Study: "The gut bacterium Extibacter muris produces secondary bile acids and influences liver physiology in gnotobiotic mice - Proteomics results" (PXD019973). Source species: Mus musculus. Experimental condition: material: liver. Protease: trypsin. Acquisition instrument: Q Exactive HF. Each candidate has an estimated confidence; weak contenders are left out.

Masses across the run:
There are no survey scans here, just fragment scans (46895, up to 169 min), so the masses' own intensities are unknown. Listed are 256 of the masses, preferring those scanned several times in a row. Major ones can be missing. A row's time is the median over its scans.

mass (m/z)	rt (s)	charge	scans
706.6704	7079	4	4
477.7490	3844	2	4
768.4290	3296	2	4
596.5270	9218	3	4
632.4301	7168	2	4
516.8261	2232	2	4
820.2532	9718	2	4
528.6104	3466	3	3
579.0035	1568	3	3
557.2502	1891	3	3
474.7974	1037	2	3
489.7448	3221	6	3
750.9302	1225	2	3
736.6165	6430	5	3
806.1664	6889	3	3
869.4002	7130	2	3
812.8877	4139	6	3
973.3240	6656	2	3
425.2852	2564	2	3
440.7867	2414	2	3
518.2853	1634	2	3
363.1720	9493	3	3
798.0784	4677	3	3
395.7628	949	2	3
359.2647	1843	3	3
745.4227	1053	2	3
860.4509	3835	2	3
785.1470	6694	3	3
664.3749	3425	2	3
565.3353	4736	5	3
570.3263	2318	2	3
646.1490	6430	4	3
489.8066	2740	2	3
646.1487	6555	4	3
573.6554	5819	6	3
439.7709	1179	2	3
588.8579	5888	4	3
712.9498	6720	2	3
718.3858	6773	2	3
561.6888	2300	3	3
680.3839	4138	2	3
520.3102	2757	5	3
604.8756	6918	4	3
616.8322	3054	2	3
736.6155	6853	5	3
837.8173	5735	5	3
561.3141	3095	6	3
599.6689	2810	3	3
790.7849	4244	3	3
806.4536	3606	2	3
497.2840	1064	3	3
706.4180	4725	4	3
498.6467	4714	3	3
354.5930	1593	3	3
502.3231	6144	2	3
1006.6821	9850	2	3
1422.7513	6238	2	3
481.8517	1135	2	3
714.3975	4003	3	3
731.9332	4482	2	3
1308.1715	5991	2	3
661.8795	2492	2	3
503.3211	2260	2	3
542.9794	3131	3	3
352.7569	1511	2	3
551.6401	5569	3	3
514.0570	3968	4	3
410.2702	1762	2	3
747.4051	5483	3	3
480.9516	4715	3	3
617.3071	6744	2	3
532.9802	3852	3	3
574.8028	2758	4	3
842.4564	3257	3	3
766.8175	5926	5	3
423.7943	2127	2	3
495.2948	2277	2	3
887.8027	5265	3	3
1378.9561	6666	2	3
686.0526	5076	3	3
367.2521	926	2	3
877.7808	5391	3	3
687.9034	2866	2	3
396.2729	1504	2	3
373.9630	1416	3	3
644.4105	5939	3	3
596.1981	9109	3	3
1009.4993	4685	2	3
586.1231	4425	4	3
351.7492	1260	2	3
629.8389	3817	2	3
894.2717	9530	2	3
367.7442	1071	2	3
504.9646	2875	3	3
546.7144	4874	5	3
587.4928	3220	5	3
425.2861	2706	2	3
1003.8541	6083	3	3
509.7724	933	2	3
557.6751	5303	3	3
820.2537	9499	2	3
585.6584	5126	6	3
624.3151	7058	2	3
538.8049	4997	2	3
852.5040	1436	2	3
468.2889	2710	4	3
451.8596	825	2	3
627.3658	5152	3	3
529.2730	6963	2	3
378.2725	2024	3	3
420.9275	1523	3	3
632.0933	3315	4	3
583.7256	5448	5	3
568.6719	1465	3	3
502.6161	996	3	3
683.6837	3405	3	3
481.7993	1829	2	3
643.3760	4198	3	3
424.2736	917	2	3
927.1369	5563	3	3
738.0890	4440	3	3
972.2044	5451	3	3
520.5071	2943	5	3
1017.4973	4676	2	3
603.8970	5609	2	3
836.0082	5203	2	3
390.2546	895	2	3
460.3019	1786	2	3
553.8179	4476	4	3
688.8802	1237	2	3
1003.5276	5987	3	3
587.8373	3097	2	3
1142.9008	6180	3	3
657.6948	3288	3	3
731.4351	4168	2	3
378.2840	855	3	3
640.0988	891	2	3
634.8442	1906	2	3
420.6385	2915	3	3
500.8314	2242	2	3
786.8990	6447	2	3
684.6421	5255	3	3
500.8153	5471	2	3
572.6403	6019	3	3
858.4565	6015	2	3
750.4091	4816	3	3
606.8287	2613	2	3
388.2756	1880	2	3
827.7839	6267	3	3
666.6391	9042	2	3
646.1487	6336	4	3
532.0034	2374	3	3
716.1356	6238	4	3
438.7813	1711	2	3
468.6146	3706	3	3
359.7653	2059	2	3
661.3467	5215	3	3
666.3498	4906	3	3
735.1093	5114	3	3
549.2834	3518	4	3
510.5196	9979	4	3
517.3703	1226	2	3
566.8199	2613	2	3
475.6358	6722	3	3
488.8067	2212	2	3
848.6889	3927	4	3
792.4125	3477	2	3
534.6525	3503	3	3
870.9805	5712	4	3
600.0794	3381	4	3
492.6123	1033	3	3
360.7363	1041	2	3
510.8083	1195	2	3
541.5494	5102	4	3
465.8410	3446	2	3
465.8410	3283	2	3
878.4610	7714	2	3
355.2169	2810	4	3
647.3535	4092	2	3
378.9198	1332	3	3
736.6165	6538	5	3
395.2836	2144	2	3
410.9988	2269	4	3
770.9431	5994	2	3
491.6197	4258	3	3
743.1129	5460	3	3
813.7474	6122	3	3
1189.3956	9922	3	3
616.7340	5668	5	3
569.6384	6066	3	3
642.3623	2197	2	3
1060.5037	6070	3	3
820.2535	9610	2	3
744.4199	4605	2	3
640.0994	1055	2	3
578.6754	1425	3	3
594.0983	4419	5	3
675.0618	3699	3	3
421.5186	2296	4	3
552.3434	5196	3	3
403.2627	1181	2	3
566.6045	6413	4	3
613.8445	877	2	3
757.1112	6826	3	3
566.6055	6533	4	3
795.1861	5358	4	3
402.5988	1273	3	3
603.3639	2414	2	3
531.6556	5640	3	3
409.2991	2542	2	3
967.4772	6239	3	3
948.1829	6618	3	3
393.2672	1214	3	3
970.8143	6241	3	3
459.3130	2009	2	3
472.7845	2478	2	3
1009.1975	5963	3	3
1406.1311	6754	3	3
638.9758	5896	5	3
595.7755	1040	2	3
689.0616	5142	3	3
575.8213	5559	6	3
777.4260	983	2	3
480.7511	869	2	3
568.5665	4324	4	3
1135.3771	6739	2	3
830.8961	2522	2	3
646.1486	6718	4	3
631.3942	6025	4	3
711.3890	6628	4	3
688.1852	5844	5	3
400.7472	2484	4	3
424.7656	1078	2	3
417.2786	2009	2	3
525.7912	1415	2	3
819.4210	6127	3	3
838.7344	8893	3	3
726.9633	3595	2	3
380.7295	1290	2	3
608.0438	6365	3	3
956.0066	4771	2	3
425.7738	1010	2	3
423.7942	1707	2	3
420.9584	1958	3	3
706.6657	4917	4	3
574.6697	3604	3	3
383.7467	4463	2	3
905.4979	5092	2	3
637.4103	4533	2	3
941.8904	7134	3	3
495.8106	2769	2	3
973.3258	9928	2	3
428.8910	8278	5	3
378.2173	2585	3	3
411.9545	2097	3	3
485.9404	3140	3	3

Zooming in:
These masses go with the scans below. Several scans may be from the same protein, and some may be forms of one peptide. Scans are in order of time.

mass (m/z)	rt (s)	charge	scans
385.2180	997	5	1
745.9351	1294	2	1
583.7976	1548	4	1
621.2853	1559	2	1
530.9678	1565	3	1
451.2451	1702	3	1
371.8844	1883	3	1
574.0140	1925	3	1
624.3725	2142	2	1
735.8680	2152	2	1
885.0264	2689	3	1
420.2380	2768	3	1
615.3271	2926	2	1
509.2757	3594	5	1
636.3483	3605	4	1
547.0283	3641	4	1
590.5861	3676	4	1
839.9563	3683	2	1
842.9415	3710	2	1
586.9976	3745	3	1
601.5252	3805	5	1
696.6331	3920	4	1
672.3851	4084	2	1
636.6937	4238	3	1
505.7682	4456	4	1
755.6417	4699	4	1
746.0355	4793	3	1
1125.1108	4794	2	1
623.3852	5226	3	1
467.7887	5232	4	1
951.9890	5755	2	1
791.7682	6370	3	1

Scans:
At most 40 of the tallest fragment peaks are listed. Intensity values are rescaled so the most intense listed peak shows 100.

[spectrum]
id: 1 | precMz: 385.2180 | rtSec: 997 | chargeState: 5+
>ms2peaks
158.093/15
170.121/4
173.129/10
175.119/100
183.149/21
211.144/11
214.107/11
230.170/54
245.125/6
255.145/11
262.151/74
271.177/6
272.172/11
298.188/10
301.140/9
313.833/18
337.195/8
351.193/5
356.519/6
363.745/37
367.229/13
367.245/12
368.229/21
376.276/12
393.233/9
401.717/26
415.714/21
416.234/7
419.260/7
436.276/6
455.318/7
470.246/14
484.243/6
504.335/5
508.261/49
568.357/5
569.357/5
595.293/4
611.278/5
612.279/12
Best candidate: (tmt)-ADREEHTQPK(tmt)PR
Match probability: 99%
Annotated peaks: 175.12 -> y1; 230.17 -> whole tag; 363.75 -> y4++; 415.71 -> b5++; 158.09 -> y1-NH3; 255.15 -> y2-NH3; 272.17 -> y2; 419.26 -> y5-NH3++; 416.23 -> b2; 484.24 -> b6++; 351.19 -> b4++

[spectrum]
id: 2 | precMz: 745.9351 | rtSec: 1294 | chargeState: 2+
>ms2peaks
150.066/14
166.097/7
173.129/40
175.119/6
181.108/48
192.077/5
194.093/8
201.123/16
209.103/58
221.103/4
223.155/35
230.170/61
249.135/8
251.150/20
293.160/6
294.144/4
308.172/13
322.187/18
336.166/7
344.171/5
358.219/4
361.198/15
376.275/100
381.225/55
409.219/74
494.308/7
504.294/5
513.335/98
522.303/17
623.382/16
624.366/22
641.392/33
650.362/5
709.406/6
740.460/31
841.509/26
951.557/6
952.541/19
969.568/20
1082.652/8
Best candidate: TVAHIQTVQHK(tmt)
Match probability: 99%
Annotated peaks: 376.28 -> y1; 513.34 -> y2; 409.22 -> b4; 230.17 -> whole tag; 209.10 -> int(AH); 381.23 -> a4; 181.11 -> int(AH-CO); 173.13 -> a2; 223.16 -> int(HI-CO); 641.39 -> y3; 740.46 -> y4; 841.51 -> y5; 624.37 -> y3-NH3; 251.15 -> int(HI); 969.57 -> y6; 952.54 -> y6-NH3; 322.19 -> int(AHI); 522.30 -> b5; 201.12 -> b2; 623.38 -> y3-H2O; 308.17 -> int(VAH); 1082.65 -> y7; 494.31 -> a5; 951.56 -> y6-H2O; 504.29 -> b5-H2O; 650.36 -> b6

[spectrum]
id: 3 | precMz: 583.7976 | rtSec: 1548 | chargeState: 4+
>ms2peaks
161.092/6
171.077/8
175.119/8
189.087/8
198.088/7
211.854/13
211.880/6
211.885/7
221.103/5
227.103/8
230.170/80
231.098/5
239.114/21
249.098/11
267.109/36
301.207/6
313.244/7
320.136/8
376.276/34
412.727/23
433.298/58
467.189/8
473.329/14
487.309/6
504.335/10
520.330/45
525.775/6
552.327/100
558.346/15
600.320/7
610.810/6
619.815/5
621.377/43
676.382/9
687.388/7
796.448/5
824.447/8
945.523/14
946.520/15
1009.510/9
Best candidate: HEAEK(tmt)PETSENTETSGK(tmt)
Match probability: 99%
Annotated peaks: 230.17 -> whole tag; 433.30 -> y2; 520.33 -> y3; 621.38 -> y4; 267.11 -> b2; 376.28 -> y1; 412.73 -> b5++; 239.11 -> a2; 558.35 -> int(AEK(tmt)); 249.10 -> b2-H2O; 320.14 -> b3-H2O; 227.10 -> int(PE); 171.08 -> int(TS-H2O); 467.19 -> b4; 824.45 -> b5; 189.09 -> int(TS); 687.39 -> int(EAEK(tmt)); 487.31 -> int(EK(tmt)); 610.81 -> b9-H2O++; 161.09 -> int(TS-CO); 525.78 -> b7++; 796.45 -> a5; 231.10 -> int(ET); 619.82 -> b9++

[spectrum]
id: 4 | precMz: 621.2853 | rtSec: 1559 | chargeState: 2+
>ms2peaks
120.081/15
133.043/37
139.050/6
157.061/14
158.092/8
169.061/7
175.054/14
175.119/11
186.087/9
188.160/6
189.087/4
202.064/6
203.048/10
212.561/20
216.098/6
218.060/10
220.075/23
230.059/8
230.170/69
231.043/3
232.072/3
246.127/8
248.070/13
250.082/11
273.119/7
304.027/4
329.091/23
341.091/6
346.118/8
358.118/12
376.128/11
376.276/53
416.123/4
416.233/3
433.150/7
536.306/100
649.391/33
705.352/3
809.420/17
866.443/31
Best candidate: C(cam)SQGC(cam)IC(cam)K(tmt)
Match probability: 99%
Annotated peaks: 536.31 -> y2; 230.17 -> whole tag; 376.28 -> y1; 133.04 -> a1; 649.39 -> y3; 866.44 -> y5; 220.08 -> a2; 809.42 -> y4; 248.07 -> b2; 358.12 -> b3-H2O; 376.13 -> b3; 218.06 -> int(GC(cam)); 186.09 -> int(QG); 230.06 -> b2-H2O; 346.12 -> int(QGC(cam)); 158.09 -> int(QG-CO); 273.12 -> int(SQG); 433.15 -> b4; 216.10 -> int(SQ); 416.12 -> b4-NH3

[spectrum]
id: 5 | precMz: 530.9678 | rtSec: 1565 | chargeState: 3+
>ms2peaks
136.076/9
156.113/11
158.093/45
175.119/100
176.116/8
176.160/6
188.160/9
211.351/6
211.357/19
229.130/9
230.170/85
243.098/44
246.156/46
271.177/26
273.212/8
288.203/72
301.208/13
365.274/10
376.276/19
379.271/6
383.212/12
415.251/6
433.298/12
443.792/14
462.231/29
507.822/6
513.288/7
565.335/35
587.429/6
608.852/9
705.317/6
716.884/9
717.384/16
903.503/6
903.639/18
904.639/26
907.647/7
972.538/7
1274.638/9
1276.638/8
Best candidate: (tmt)-AK(tmt)VEQDSEAR
Match probability: 99%
Annotated peaks: 175.12 -> y1; 230.17 -> whole tag; 246.16 -> y2; 158.09 -> y1-NH3; 565.34 -> b6++; 462.23 -> y4; 443.79 -> b4++; 301.21 -> b1; 608.85 -> b7++; 229.13 -> y2-NH3; 273.21 -> a1; 705.32 -> y6; 379.27 -> b3++; 507.82 -> b5++

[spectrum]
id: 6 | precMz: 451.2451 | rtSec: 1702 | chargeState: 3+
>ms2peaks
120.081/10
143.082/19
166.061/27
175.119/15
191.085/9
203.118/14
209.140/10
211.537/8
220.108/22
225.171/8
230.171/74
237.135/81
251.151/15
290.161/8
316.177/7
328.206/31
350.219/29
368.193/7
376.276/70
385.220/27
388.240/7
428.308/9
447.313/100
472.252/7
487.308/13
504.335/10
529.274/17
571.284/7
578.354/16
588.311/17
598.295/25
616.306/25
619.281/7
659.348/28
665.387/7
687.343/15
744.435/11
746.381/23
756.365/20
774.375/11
Best candidate: RLDSGSASMAK(tmt)
Match probability: 99%
Annotated peaks: 447.31 -> y2; 230.17 -> whole tag; 376.28 -> y1; 659.35 -> a7; 385.22 -> b3; 598.30 -> b6-H2O; 616.31 -> b6; 746.38 -> a8; 756.37 -> b8-H2O; 529.27 -> b5; 588.31 -> a6; 578.35 -> y3; 687.34 -> b7; 774.38 -> b8; 665.39 -> y4; 472.25 -> b4; 368.19 -> b3-NH3

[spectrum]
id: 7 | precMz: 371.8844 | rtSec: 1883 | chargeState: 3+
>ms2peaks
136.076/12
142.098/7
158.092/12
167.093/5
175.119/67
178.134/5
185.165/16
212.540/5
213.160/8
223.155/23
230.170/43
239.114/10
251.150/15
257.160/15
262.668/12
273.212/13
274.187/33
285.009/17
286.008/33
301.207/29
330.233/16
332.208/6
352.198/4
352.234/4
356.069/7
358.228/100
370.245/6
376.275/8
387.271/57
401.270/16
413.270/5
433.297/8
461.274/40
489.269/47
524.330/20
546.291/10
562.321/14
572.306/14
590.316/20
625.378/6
Best candidate: (tmt)-AGMTHIVR
Match probability: 99%
Annotated peaks: 358.23 -> b2; 175.12 -> y1; 387.27 -> y3; 489.27 -> b3; 230.17 -> whole tag; 461.27 -> a3; 274.19 -> y2; 301.21 -> b1; 223.16 -> int(HI-CO); 590.32 -> b4; 524.33 -> y4; 185.17 -> int(IV-CO); 330.23 -> a2; 257.16 -> y2-NH3; 251.15 -> int(HI); 562.32 -> a4; 572.31 -> b4-H2O; 273.21 -> a1; 262.67 -> y4++; 158.09 -> y1-NH3; 239.11 -> int(TH); 213.16 -> int(IV); 625.38 -> y5; 370.25 -> y3-NH3; 352.20 -> int(THI)

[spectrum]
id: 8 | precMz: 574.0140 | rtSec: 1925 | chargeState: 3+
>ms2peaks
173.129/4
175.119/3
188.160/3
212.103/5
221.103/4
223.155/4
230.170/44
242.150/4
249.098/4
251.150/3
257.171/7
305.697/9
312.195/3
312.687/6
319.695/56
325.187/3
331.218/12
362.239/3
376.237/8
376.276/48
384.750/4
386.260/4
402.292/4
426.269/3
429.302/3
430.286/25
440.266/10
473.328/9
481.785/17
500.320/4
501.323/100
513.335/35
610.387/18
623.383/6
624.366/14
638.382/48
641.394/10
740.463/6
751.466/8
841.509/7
Relative to scan 2, this peptide measures about 229.16 Da heavier. Shared peaks include scan 2's y1, y2, y3, y4 and y5. Moved by the same mass: scan 2's b2 to 430.29, b4 to 638.38, b5 to 751.47.
Best candidate: (tmt)-TVAHIQTVQHK(tmt)
Match probability: 99%
Annotated peaks: 501.32 -> b3; 319.70 -> b4++; 638.38 -> b4; 376.28 -> y1; 230.17 -> whole tag; 513.34 -> y2; 430.29 -> b2; 610.39 -> a4; 481.79 -> b7-H2O++; 624.37 -> y3-NH3; 331.22 -> b1; 641.39 -> y3; 440.27 -> b6++; 473.33 -> a3; 376.24 -> b5++; 751.47 -> b5; 257.17 -> y2++; 841.51 -> y5; 312.69 -> y3-NH3++; 623.38 -> y3-H2O; 740.46 -> y4; 402.29 -> a2; 242.15 -> int(IQ); 223.16 -> int(HI-CO); 251.15 -> int(HI)

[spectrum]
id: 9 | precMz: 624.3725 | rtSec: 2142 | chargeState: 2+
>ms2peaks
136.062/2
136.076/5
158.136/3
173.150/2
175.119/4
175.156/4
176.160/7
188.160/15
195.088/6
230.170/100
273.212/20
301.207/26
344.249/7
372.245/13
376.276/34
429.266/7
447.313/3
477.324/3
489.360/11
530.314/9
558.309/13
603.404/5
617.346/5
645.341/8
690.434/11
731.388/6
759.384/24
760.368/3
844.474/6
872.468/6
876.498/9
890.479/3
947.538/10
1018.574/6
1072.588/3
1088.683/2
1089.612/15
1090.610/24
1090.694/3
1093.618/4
Best candidate: (tmt)-AAGESNLK(tmt)
Match probability: 99%
Annotated peaks: 230.17 -> whole tag; 376.28 -> y1; 301.21 -> b1; 759.38 -> b6; 273.21 -> a1; 372.25 -> b2; 558.31 -> b4; 690.43 -> y4; 489.36 -> y2; 947.54 -> y7; 530.31 -> a4; 876.50 -> y6; 645.34 -> b5; 344.25 -> a2; 429.27 -> b3; 872.47 -> b7; 731.39 -> a6; 844.47 -> a7; 617.35 -> a5; 603.40 -> y3

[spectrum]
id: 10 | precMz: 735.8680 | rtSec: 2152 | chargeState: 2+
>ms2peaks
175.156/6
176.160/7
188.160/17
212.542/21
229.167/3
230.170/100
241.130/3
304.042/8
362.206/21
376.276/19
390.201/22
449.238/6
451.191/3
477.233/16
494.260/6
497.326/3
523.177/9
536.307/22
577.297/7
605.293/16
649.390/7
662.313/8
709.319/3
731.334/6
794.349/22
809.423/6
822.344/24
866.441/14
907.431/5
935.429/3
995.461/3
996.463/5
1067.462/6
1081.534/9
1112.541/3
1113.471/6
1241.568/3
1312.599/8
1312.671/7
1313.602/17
Against scan 4, the neutral mass is about 229.17 Da heavier. Recurring here: that scan's y1, y2, y3, y4 and y5. Shifted by that mass: that scan's b2 to 477.23, b3 to 605.29, b4 to 662.31.
Best candidate: (tmt)-C(cam)SQGC(cam)IC(cam)K(tmt)
Match probability: 99%
Annotated peaks: 230.17 -> whole tag; 822.34 -> b5; 794.35 -> a5; 390.20 -> b1; 536.31 -> y2; 362.21 -> a1; 376.28 -> y1; 605.29 -> b3; 477.23 -> b2; 866.44 -> y5; 1081.53 -> y7; 662.31 -> b4; 649.39 -> y3; 577.30 -> a3; 809.42 -> y4; 449.24 -> a2; 907.43 -> a6; 935.43 -> b6

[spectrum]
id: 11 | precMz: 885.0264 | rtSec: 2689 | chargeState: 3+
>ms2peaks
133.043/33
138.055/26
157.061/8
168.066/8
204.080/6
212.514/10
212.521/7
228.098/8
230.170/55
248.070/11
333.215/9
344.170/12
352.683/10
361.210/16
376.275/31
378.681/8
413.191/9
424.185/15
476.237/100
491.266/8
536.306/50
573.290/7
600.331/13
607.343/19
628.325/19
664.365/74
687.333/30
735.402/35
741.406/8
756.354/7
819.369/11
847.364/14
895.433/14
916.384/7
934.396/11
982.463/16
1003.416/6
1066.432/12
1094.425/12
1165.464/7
Best candidate: (tmt)-MDPNC(cam)SC(cam)ASDGSC(cam)SC(cam)AGAC(cam)K(tmt)
Match probability: 99%
Annotated peaks: 476.24 -> b2; 664.37 -> y4; 230.17 -> whole tag; 536.31 -> y2; 735.40 -> y5; 133.04 -> imm. C(cam); 376.28 -> y1; 687.33 -> b4; 607.34 -> y3; 361.21 -> b1; 982.46 -> y7; 895.43 -> y6; 847.36 -> b5; 1094.43 -> b7; 1066.43 -> a7; 248.07 -> int(C(cam)S); 819.37 -> a5; 934.40 -> b6; 333.22 -> a1; 916.38 -> b6-H2O; 1165.46 -> b8; 573.29 -> b3

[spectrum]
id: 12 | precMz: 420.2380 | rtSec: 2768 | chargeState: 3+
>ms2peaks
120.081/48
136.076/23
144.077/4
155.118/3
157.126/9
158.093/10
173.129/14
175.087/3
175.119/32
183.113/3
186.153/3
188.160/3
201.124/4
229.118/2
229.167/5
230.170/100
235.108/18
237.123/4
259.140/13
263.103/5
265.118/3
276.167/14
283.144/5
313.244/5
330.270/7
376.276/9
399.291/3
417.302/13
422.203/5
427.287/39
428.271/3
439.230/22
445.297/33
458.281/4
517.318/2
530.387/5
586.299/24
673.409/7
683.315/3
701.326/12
Best candidate: (tmt)-KSLDFYTR
Match probability: 60%
Competing matches: K(tmt)SLDFYTR 35%
Same sequence; the site is what is uncertain.
Annotated peaks (top candidate): 230.17 -> whole tag; 120.08 -> imm. F; 427.29 -> b2-H2O; 445.30 -> b2; 175.12 -> y1; 586.30 -> y4; 136.08 -> imm. Y; 439.23 -> y3; 235.11 -> int(DF-CO); 276.17 -> y2; 173.13 -> int(SL-CO); 259.14 -> y2-NH3; 417.30 -> a2; 701.33 -> y5; 158.09 -> y1-NH3; 330.27 -> a1; 673.41 -> b4; 422.20 -> y3-NH3; 263.10 -> int(DF); 530.39 -> a3; 201.12 -> int(SL); 237.12 -> int(YT-CO); 265.12 -> int(YT); 183.11 -> int(SL-H2O); 683.32 -> y5-H2O; 428.27 -> b2-NH3; 229.12 -> int(LD)

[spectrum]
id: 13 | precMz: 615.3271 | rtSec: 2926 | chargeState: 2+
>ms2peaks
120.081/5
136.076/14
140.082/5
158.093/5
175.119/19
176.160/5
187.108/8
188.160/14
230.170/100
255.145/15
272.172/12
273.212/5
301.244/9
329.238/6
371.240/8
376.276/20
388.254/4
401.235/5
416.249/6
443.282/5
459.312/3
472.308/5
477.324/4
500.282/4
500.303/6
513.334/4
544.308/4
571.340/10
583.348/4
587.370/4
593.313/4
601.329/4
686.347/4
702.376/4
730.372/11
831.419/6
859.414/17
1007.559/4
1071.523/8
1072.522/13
Best candidate: (tmt)-WQGEEVPR
Match probability: 99%
Annotated peaks: 230.17 -> whole tag; 175.12 -> y1; 859.41 -> b5; 255.15 -> y2-NH3; 272.17 -> y2; 730.37 -> b4; 371.24 -> y3; 416.25 -> b1; 831.42 -> a5; 158.09 -> y1-NH3; 500.28 -> y4; 686.35 -> y6; 388.25 -> a1; 601.33 -> b3; 544.31 -> b2; 702.38 -> a4

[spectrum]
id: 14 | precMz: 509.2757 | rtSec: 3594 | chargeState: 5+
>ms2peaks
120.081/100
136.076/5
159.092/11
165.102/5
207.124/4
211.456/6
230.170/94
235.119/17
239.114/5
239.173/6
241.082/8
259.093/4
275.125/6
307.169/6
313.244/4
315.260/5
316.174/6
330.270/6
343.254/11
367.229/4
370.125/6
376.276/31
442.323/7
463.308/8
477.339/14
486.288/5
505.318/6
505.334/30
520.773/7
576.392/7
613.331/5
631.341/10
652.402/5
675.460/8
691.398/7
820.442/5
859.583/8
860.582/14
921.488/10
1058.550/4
Best candidate: K(tmt)FFQEEVIPHHTEWEK(tmt)
Match probability: 90%
Competing matches: (tmt)-KFFQEEVIPHHTEWEK(tmt) 10%
Same sequence; the site is what is uncertain.
Annotated peaks (top candidate): 120.08 -> imm. F; 230.17 -> whole tag; 376.28 -> y1; 505.33 -> b2; 235.12 -> int(PH); 477.34 -> a2; 159.09 -> imm. W; 921.49 -> y5; 241.08 -> int(EE-H2O); 691.40 -> y3; 520.77 -> y6-H2O++; 505.32 -> y2; 330.27 -> a1; 275.13 -> int(HH); 820.44 -> y4; 239.11 -> int(HT); 652.40 -> b3; 259.09 -> int(EE); 1058.55 -> y6; 207.12 -> int(PH-CO)

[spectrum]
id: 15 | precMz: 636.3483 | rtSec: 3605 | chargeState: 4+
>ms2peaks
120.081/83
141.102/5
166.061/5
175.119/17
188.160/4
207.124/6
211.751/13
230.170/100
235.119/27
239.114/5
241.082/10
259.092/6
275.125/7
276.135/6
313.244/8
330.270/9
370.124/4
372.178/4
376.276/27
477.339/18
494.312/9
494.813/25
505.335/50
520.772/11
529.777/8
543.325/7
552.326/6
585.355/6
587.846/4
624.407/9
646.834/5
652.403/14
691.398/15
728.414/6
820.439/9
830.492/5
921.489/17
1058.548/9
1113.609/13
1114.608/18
Same neutral mass as scan 14, in a different charge state and at about the same time. Shared peaks include scan 14's b2, b3, y1, y3, y4, y5 and y6.
Best candidate: K(tmt)FFQEEVIPHHTEWEK(tmt)
Match probability: 90%
Annotated peaks: 230.17 -> whole tag; 120.08 -> imm. F; 505.34 -> b2; 376.28 -> y1; 235.12 -> int(PH); 477.34 -> a2; 921.49 -> y5; 691.40 -> y3; 652.40 -> b3; 520.77 -> y6-H2O++; 241.08 -> int(EE-H2O); 820.44 -> y4; 1058.55 -> y6; 330.27 -> a1; 624.41 -> a3; 529.78 -> y6++; 275.13 -> int(HH); 259.09 -> int(EE); 207.12 -> int(PH-CO); 276.14 -> int(FQ); 646.83 -> y8++; 239.11 -> int(HT); 372.18 -> int(PHH)

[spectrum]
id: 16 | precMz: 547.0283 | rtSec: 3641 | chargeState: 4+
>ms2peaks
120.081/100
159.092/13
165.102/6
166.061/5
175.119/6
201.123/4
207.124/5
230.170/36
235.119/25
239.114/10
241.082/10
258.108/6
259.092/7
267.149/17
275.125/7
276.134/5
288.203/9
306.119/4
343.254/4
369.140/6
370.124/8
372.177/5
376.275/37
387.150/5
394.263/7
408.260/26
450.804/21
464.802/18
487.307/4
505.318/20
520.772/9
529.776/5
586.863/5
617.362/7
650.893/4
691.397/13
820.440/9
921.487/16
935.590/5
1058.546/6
Relative to scan 14, the neutral mass is about 357.26 Da lighter. The peaks in common include that scan's y1, y2, y3, y4, y5 and y6.
Best candidate: FFQEEVIPHHTEWEK(tmt)
Match probability: 90%
Annotated peaks: 120.08 -> imm. F; 376.28 -> y1; 230.17 -> whole tag; 235.12 -> int(PH); 505.32 -> y2; 267.15 -> a2; 921.49 -> y5; 691.40 -> y3; 159.09 -> imm. W; 241.08 -> int(EE-H2O); 239.11 -> int(HT); 820.44 -> y4; 520.77 -> y6-H2O++; 275.13 -> int(HH); 259.09 -> int(EE); 1058.55 -> y6; 258.11 -> int(QE); 369.14 -> int(QEE-H2O); 372.18 -> int(PHH); 207.12 -> int(PH-CO); 276.13 -> int(FQ); 529.78 -> y6++; 387.15 -> int(QEE); 487.31 -> y2-H2O

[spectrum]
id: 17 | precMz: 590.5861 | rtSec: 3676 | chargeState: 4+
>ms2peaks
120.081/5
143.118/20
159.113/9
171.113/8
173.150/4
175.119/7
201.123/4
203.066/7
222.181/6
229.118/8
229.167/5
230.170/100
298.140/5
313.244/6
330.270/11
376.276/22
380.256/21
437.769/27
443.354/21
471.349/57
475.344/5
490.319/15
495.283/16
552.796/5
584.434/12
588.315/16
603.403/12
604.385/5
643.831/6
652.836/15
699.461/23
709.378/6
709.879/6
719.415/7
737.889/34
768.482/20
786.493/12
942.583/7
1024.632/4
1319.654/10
Best candidate: K(tmt)ILDSVGIEADDDRLNK(tmt)
Match probability: 99%
Annotated peaks: 230.17 -> whole tag; 471.35 -> b2; 737.89 -> y11++; 437.77 -> y5++; 699.46 -> b4; 376.28 -> y1; 380.26 -> y4++; 443.35 -> a2; 143.12 -> int(GI-CO); 768.48 -> b5-H2O; 495.28 -> y6++; 588.32 -> y8++; 652.84 -> y9++; 490.32 -> y2; 786.49 -> b5; 584.43 -> b3; 603.40 -> y3; 330.27 -> a1; 229.12 -> int(LD); 171.11 -> int(GI); 203.07 -> int(DS); 942.58 -> b7; 709.88 -> y10++ isotope; 709.38 -> y10++; 643.83 -> y9-H2O++; 552.80 -> y7++; 201.12 -> int(LD-CO)

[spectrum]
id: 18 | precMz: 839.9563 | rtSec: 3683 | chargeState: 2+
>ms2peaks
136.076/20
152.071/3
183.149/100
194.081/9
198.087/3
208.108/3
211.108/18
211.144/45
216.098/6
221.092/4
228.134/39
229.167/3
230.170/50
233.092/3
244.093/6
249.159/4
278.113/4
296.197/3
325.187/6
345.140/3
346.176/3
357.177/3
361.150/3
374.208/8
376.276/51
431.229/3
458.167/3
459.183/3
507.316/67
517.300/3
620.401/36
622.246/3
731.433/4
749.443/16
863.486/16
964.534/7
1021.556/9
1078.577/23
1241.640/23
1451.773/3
Best candidate: VQPIYGGTNEIMK(tmt)
Match probability: 99%
Annotated peaks: 183.15 -> int(PI-CO); 507.32 -> y2; 376.28 -> y1; 230.17 -> whole tag; 211.14 -> int(PI); 228.13 -> b2; 620.40 -> y3; 1241.64 -> y9; 1078.58 -> y8; 136.08 -> imm. Y; 211.11 -> b2-NH3; 863.49 -> y5; 749.44 -> y4; 1021.56 -> y7; 374.21 -> int(PIY); 964.53 -> y6; 325.19 -> b3; 216.10 -> int(TN); 244.09 -> int(NE); 221.09 -> int(YG); 731.43 -> y4-H2O; 278.11 -> int(YGG); 345.14 -> int(TNE); 431.23 -> int(PIYG); 1451.77 -> y11; 198.09 -> int(TN-H2O); 357.18 -> int(NEI)

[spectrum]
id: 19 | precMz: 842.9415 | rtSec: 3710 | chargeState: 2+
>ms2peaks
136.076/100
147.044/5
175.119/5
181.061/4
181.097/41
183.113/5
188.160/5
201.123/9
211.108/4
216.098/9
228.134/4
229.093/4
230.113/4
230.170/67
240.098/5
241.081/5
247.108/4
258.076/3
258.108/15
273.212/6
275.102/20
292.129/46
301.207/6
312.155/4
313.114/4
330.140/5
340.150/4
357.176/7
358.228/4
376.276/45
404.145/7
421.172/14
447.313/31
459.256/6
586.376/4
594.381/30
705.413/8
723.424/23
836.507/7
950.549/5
Best candidate: YQEVTNNLEFAK(tmt)
Match probability: 99%
Annotated peaks: 136.08 -> imm. Y; 230.17 -> whole tag; 292.13 -> b2; 376.28 -> y1; 447.31 -> y2; 594.38 -> y3; 723.42 -> y4; 275.10 -> b2-NH3; 258.11 -> int(QE); 421.17 -> b3; 201.12 -> int(VT); 216.10 -> int(TN); 705.41 -> y4-H2O; 404.15 -> b3-NH3; 836.51 -> y5; 357.18 -> int(QEV); 183.11 -> int(VT-H2O); 240.10 -> int(QE-H2O); 330.14 -> int(TNN); 950.55 -> y6; 229.09 -> int(NN); 228.13 -> int(NL); 230.11 -> int(QE-CO)

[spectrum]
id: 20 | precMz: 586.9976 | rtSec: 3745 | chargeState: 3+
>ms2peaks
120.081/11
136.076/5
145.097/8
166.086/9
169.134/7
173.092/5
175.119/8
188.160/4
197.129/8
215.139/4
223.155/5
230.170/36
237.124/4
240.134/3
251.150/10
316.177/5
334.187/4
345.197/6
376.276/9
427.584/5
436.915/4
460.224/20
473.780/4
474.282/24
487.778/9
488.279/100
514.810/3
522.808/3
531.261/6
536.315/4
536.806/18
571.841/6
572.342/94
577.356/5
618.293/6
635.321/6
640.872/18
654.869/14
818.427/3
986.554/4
Best candidate: (tmt)-DDASK(tmt)PVHLTAF
Match probability: 99%
Annotated peaks: 488.28 -> b5++; 230.17 -> whole tag; 460.22 -> b2; 536.81 -> b6++; 654.87 -> b8++; 120.08 -> imm. F; 166.09 -> y1; 345.20 -> b1; 618.29 -> b4; 531.26 -> b3; 334.19 -> int(PVH); 237.12 -> y2

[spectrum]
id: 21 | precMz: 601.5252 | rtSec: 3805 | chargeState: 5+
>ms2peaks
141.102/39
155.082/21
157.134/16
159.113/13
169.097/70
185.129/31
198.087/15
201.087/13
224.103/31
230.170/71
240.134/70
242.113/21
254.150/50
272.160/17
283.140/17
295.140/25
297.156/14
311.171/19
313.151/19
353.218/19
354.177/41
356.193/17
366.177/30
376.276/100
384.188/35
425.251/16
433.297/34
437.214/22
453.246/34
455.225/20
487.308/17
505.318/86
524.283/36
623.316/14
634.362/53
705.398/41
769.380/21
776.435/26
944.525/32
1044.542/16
Best candidate: LASVPAGGAVAVSAAPGSAAPAAGSAPAAAEEK(tmt)
Match probability: 90%
Annotated peaks: 376.28 -> y1; 505.32 -> y2; 230.17 -> whole tag; 240.13 -> int(AAP); 634.36 -> y3; 254.15 -> b3-H2O; 705.40 -> y4; 354.18 -> int(PAGGA); 384.19 -> int(PGSAA); 453.25 -> int(PAGGAV); 944.53 -> y7; 224.10 -> int(PGS-H2O); 185.13 -> b2; 776.44 -> y5; 242.11 -> int(PGS); 455.23 -> int(PAAGSA); 311.17 -> int(AAPA); 313.15 -> int(APGS); 353.22 -> b4-H2O; 487.31 -> y2-H2O; 283.14 -> int(PAGG); 272.16 -> b3; 157.13 -> a2; 297.16 -> int(AAPG)

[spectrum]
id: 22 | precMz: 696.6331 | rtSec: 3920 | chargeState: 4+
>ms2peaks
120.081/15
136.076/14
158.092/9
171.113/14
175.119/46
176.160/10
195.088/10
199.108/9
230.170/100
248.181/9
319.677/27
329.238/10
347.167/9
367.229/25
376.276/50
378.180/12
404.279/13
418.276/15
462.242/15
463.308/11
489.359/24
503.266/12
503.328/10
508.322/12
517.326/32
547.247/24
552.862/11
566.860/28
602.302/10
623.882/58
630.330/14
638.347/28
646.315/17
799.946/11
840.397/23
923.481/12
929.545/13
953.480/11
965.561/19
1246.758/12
Best candidate: (tmt)-K(tmt)TFPTVNPTTGEVIGHVAEGDR
Match probability: 90%
Annotated peaks: 230.17 -> whole tag; 623.88 -> b7++; 175.12 -> y1; 517.33 -> b5++; 566.86 -> b6++; 547.25 -> y5; 840.40 -> y8; 646.32 -> y6; 120.08 -> imm. F; 418.28 -> b3++; 508.32 -> b5-H2O++; 1246.76 -> b7; 953.48 -> y9; 158.09 -> y1-NH3; 347.17 -> y3

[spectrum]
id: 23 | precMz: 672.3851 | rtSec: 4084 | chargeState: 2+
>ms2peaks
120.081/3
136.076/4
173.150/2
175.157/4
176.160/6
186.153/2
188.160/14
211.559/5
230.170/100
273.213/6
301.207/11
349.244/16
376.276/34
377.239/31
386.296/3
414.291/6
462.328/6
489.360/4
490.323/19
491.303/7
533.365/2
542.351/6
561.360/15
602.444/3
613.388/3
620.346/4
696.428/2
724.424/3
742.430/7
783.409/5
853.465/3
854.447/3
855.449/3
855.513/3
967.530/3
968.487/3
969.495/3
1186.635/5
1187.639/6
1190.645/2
Best candidate: (tmt)-FLAYEDK(tmt)
Match probability: 99%
Annotated peaks: 230.17 -> whole tag; 376.28 -> y1; 377.24 -> b1; 490.32 -> b2; 349.24 -> a1; 561.36 -> b3; 491.30 -> y2; 462.33 -> a2; 783.41 -> y4; 136.08 -> imm. Y; 620.35 -> y3; 853.47 -> b5; 967.53 -> y6; 854.45 -> y5; 120.08 -> imm. F; 724.42 -> b4; 968.49 -> b6; 696.43 -> a4; 533.37 -> a3

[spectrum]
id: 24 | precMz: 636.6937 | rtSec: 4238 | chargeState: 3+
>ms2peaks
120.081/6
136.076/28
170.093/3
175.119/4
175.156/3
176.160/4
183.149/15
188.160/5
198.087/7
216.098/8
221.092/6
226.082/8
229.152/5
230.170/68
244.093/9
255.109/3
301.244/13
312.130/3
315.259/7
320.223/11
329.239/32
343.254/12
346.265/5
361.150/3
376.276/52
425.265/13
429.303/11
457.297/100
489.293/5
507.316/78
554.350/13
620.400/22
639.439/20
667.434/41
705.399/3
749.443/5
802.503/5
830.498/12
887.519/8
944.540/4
Relative to scan 18, this peptide measures about 229.16 Da heavier. The peaks in common include that scan's y1, y2, y3 and y4. Shifted by that mass: that scan's b2 to 457.30, b3 to 554.35.
Best candidate: (tmt)-VQPIYGGTNEIMK(tmt)
Match probability: 99%
Annotated peaks: 457.30 -> b2; 507.32 -> y2; 230.17 -> whole tag; 376.28 -> y1; 667.43 -> b4; 329.24 -> b1; 136.08 -> imm. Y; 620.40 -> y3; 639.44 -> a4; 301.24 -> a1; 554.35 -> b3; 830.50 -> b5; 429.30 -> a2; 244.09 -> int(NE); 216.10 -> int(TN); 887.52 -> b6; 226.08 -> int(NE-H2O); 198.09 -> int(TN-H2O); 221.09 -> int(YG); 802.50 -> a5; 749.44 -> y4; 944.54 -> b7

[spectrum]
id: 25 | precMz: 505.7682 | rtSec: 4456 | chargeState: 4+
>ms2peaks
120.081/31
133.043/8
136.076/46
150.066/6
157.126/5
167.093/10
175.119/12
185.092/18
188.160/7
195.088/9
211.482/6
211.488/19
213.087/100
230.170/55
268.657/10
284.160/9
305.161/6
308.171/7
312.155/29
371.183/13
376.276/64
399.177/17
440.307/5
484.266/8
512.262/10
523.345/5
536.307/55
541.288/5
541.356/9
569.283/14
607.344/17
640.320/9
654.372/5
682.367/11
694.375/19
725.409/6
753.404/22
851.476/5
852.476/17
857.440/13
Best candidate: GFGHIGIAVPDVYSAC(cam)K(tmt)
Match probability: 99%
Annotated peaks: 213.09 -> int(PD); 376.28 -> y1; 230.17 -> whole tag; 536.31 -> y2; 136.08 -> imm. Y; 120.08 -> imm. F; 312.16 -> int(VPD); 753.40 -> b8; 694.38 -> y4; 185.09 -> int(PD-CO); 607.34 -> y3; 852.48 -> b9; 399.18 -> b4; 569.28 -> b6; 857.44 -> y5; 371.18 -> a4; 682.37 -> b7; 512.26 -> b5; 268.66 -> y2++; 167.09 -> int(GH-CO); 195.09 -> int(GH); 133.04 -> imm. C(cam); 484.27 -> a5; 308.17 -> int(GHI); 725.41 -> a8; 654.37 -> a7; 541.29 -> a6

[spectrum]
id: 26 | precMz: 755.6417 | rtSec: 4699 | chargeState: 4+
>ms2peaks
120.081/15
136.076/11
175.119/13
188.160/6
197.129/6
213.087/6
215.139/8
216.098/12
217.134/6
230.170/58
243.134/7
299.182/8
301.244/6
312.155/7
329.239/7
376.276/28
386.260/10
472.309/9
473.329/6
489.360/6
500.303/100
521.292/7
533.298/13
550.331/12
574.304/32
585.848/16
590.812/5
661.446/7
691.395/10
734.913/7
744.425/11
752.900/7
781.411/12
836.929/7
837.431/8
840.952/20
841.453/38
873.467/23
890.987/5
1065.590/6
Best candidate: (tmt)-VGNPFELDTQQGPQVDK(tmt)EQFER
Match probability: 90%
Annotated peaks: 500.30 -> b3; 230.17 -> whole tag; 873.47 -> b6; 120.08 -> imm. F; 175.12 -> y1; 533.30 -> y6++; 781.41 -> y11++; 744.43 -> b5; 386.26 -> b2; 472.31 -> a3; 837.43 -> y12-NH3++ isotope; 215.14 -> int(EL-CO); 329.24 -> b1; 752.90 -> y10++; 243.13 -> int(EL); 836.93 -> y12-NH3++; 1065.59 -> y6; 301.24 -> a1; 590.81 -> y7++

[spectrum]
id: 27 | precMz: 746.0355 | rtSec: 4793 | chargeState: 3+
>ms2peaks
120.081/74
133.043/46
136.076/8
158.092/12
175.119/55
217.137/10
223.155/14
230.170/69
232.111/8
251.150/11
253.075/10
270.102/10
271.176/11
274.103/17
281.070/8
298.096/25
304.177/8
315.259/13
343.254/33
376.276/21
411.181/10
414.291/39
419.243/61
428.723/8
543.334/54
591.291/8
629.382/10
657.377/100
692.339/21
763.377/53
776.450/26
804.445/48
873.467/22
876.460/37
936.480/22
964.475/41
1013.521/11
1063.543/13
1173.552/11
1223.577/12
Best candidate: (tmt)-LAENFC(cam)VC(cam)HLATGDMLR
Match probability: 99%
Annotated peaks: 657.38 -> b4; 120.08 -> imm. F; 230.17 -> whole tag; 419.24 -> y3; 175.12 -> y1; 543.33 -> b3; 763.38 -> y7; 804.45 -> b5; 133.04 -> imm. C(cam); 964.48 -> b6; 414.29 -> b2; 876.46 -> y8; 343.25 -> b1; 776.45 -> a5; 298.10 -> int(C(cam)H); 936.48 -> a6; 692.34 -> y6; 274.10 -> int(TGD); 223.16 -> int(HL-CO); 1063.54 -> b7; 315.26 -> a1; 158.09 -> y1-NH3; 1223.58 -> b8; 1013.52 -> y9; 251.15 -> int(HL); 271.18 -> y2-NH3; 1173.55 -> y10; 411.18 -> int(C(cam)HL); 270.10 -> int(C(cam)H-CO); 629.38 -> a4; 591.29 -> y5

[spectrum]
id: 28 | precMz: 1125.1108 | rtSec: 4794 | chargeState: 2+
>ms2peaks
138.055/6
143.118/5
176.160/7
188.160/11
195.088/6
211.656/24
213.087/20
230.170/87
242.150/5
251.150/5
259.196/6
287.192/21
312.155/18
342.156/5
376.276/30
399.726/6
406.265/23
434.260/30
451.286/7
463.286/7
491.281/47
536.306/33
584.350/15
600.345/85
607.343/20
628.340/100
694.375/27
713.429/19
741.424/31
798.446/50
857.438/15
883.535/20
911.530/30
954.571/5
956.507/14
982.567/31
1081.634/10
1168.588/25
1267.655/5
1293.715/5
Compared with scan 25, this peptide measures about 229.16 Da heavier. Shared peaks include scan 25's y1, y2, y3, y4 and y5. Shifted by that mass: that scan's b4 to 628.34, b5 to 741.42, b6 to 798.45, b7 to 911.53, b8 to 982.57.
Best candidate: (tmt)-GFGHIGIAVPDVYSAC(cam)K(tmt)
Match probability: 99%
Annotated peaks: 628.34 -> b4; 230.17 -> whole tag; 600.35 -> a4; 798.45 -> b6; 491.28 -> b3; 536.31 -> y2; 741.42 -> b5; 982.57 -> b8; 376.28 -> y1; 434.26 -> b2; 911.53 -> b7; 694.38 -> y4; 1168.59 -> y8; 406.27 -> a2; 287.19 -> b1; 607.34 -> y3; 883.54 -> a7; 213.09 -> int(PD); 713.43 -> a5; 312.16 -> int(VPD); 857.44 -> y5; 956.51 -> y6; 1081.63 -> b9; 463.29 -> a3; 259.20 -> a1; 195.09 -> int(GH); 242.15 -> int(GIA); 251.15 -> int(HI); 1267.66 -> y9; 342.16 -> int(FGH); 1293.72 -> b11; 954.57 -> a8

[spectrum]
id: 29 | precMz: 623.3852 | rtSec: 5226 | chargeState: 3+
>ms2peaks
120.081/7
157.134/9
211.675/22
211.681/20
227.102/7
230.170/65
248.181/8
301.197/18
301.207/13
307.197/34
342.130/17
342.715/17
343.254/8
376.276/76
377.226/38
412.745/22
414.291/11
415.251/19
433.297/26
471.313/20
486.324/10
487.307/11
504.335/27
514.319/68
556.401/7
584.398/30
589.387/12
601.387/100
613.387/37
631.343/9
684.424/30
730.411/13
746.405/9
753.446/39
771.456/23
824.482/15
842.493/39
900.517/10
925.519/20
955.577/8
Best candidate: (tmt)-ANVVASALAQIPQK(tmt)
Match probability: 99%
Annotated peaks: 601.39 -> y3; 376.28 -> y1; 514.32 -> b3; 230.17 -> whole tag; 842.49 -> b7; 753.45 -> b6-H2O; 613.39 -> b4; 684.42 -> b5; 504.34 -> y2; 771.46 -> b6; 415.25 -> b2; 301.20 -> y3++; 824.48 -> b7-H2O; 301.21 -> b1; 487.31 -> y2-NH3; 486.32 -> a3; 955.58 -> b8

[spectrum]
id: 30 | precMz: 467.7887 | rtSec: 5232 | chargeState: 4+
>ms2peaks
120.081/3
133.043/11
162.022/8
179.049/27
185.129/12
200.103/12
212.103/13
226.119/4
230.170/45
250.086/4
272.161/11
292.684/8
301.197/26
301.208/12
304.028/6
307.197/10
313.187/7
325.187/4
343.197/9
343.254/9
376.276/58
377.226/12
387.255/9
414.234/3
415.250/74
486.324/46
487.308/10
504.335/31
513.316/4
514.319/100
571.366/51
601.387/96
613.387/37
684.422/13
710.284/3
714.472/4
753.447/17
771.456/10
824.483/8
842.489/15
Same neutral mass as scan 29, at another charge and at about the same time. Recurring here: scan 29's b4, b5, b6, b7, y1, y2, y3 and y3++.
Best candidate: (tmt)-ANVVASALAQIPQK(tmt)
Match probability: 99%
Annotated peaks: 514.32 -> b3; 601.39 -> y3; 415.25 -> b2; 376.28 -> y1; 486.32 -> a3; 230.17 -> whole tag; 613.39 -> b4; 504.34 -> y2; 301.20 -> y3++; 753.45 -> b6-H2O; 842.49 -> b7; 684.42 -> b5; 200.10 -> int(AQ); 185.13 -> int(AL); 301.21 -> b1; 272.16 -> int(SAL); 771.46 -> b6; 487.31 -> y2-NH3; 387.26 -> a2; 343.20 -> int(ASAL); 824.48 -> b7-H2O; 292.68 -> y3-NH3++; 313.19 -> int(NVV); 714.47 -> y4; 226.12 -> int(PQ)

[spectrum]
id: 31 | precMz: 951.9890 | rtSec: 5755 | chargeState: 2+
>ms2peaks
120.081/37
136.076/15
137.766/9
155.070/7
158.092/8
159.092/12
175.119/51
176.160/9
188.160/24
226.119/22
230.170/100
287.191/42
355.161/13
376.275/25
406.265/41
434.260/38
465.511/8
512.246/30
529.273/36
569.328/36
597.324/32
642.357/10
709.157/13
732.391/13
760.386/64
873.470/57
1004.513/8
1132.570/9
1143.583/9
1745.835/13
Best candidate: (tmt)-GFYYLMQELPQER
Match probability: 99%
Annotated peaks: 230.17 -> whole tag; 760.39 -> b4; 873.47 -> b5; 175.12 -> y1; 287.19 -> b1; 406.27 -> a2; 434.26 -> b2; 120.08 -> imm. F; 529.27 -> y4; 569.33 -> a3; 597.32 -> b3; 512.25 -> y4-NH3; 226.12 -> int(PQ); 136.08 -> imm. Y; 355.16 -> int(PQE); 732.39 -> a4; 642.36 -> y5; 1132.57 -> b7; 1143.58 -> y9; 1004.51 -> b6; 158.09 -> y1-NH3

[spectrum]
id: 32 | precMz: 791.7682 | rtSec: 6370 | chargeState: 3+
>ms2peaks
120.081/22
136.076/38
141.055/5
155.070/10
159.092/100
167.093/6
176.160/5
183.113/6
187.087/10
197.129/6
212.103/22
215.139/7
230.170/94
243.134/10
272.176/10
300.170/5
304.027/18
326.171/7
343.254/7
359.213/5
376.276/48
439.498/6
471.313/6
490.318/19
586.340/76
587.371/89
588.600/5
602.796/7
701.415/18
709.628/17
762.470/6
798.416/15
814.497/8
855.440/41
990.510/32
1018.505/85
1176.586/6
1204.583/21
Best candidate: (tmt)-IQDPDGYWIEILNPNK(tmt)
Match probability: 99%
Annotated peaks: 159.09 -> imm. W; 230.17 -> whole tag; 587.37 -> y3; 1018.51 -> b7; 586.34 -> b3; 376.28 -> y1; 855.44 -> b6; 136.08 -> imm. Y; 990.51 -> a7; 212.10 -> int(NP); 1204.58 -> b8; 490.32 -> y2; 701.42 -> y4; 798.42 -> b5; 272.18 -> int(WI-CO); 243.13 -> int(IE); 814.50 -> y5; 343.25 -> b1; 215.14 -> int(IE-CO); 1176.59 -> a8; 471.31 -> b2; 300.17 -> int(WI)

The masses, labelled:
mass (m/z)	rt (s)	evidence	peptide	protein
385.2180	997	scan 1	(tmt)-ADREEHTQPK(tmt)PR	Lima1
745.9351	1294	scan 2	TVAHIQTVQHK(tmt)	Acadl
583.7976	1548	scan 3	HEAEK(tmt)PETSENTETSGK(tmt)	Lima1
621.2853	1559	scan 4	C(cam)SQGC(cam)IC(cam)K(tmt)	Mt2
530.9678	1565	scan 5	(tmt)-AK(tmt)VEQDSEAR	Lactb
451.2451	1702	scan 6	RLDSGSASMAK(tmt)	Acadl
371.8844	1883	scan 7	(tmt)-AGMTHIVR	Rpl3
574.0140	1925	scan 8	(tmt)-TVAHIQTVQHK(tmt)	Acadl
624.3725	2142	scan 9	(tmt)-AAGESNLK(tmt)	Aldh1b1
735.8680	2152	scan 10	(tmt)-C(cam)SQGC(cam)IC(cam)K(tmt)	Mt2
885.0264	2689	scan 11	(tmt)-MDPNC(cam)SC(cam)ASDGSC(cam)SC(cam)AGAC(cam)K(tmt)	Mt2
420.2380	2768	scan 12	(tmt)-KSLDFYTR (site uncertain)	Glo1
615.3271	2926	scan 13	(tmt)-WQGEEVPR	Lima1
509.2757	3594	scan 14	K(tmt)FFQEEVIPHHTEWEK(tmt) (site uncertain)	Acadl
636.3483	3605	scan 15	K(tmt)FFQEEVIPHHTEWEK(tmt)	Acadl
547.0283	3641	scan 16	FFQEEVIPHHTEWEK(tmt)	Acadl
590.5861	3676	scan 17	K(tmt)ILDSVGIEADDDRLNK(tmt)	Rplp2
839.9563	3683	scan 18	VQPIYGGTNEIMK(tmt)	Acadl
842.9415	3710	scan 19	YQEVTNNLEFAK(tmt)	Caprin1
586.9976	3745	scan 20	(tmt)-DDASK(tmt)PVHLTAF	Rpl3
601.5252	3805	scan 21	LASVPAGGAVAVSAAPGSAAPAAGSAPAAAEEK(tmt)	Rplp2
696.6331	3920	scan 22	(tmt)-K(tmt)TFPTVNPTTGEVIGHVAEGDR	Aldh1b1
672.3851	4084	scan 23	(tmt)-FLAYEDK(tmt)	Glo1
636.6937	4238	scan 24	(tmt)-VQPIYGGTNEIMK(tmt)	Acadl
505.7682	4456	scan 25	GFGHIGIAVPDVYSAC(cam)K(tmt)	Glo1
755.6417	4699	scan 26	(tmt)-VGNPFELDTQQGPQVDK(tmt)EQFER	Aldh1b1
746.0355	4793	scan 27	(tmt)-LAENFC(cam)VC(cam)HLATGDMLR	Ak2
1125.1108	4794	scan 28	(tmt)-GFGHIGIAVPDVYSAC(cam)K(tmt)	Glo1
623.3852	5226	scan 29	(tmt)-ANVVASALAQIPQK(tmt)	Ugt2b1
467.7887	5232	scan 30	(tmt)-ANVVASALAQIPQK(tmt)	Ugt2b1
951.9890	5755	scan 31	(tmt)-GFYYLMQELPQER	Acadl
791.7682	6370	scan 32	(tmt)-IQDPDGYWIEILNPNK(tmt)	Glo1

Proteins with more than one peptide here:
- Scans 1, 3 and 13: 3 peptides of LIM domain and actin-binding protein 1 (Lima1, Q9ERG0). These scans cover residues 118-129, 170-186 and 652-659 of its 753 residues.
- Scans 2, 6, 8, 14, 15, 16, 18, 24 and 31: 6 peptides of Long-chain specific acyl-CoA dehydrogenase, mitochondrial (Acadl, P51174). These scans cover residues 66-81, 280-292, 323-333, 359-369 and 407-419 of its 430 residues.
- Scans 4, 10 and 11: 2 peptides of Metallothionein-2 (Mt2, P02798). These scans cover residues 1-20 and 44-51 of its 61 residues.
- Scans 7 and 20: 2 peptides of Large ribosomal subunit protein uL3 (Rpl3, P27659). These scans cover residues 35-46 and 51-58 of its 403 residues.
- Scans 9, 22 and 26: 3 peptides of Aldehyde dehydrogenase X, mitochondrial (Aldh1b1, Q9CZS1). These scans cover residues 54-75, 275-282 and 350-371 of its 519 residues.
- Scans 12, 23, 25, 28 and 32: 4 peptides of Lactoylglutathione lyase (Glo1, Q9CPU0). These scans cover residues 44-51, 72-78, 124-140 and 164-179 of its 184 residues.
- Scans 17 and 21: 2 peptides of Large ribosomal subunit protein P2 (Rplp2, P99027). These scans cover residues 25-41 and 62-94 of its 115 residues.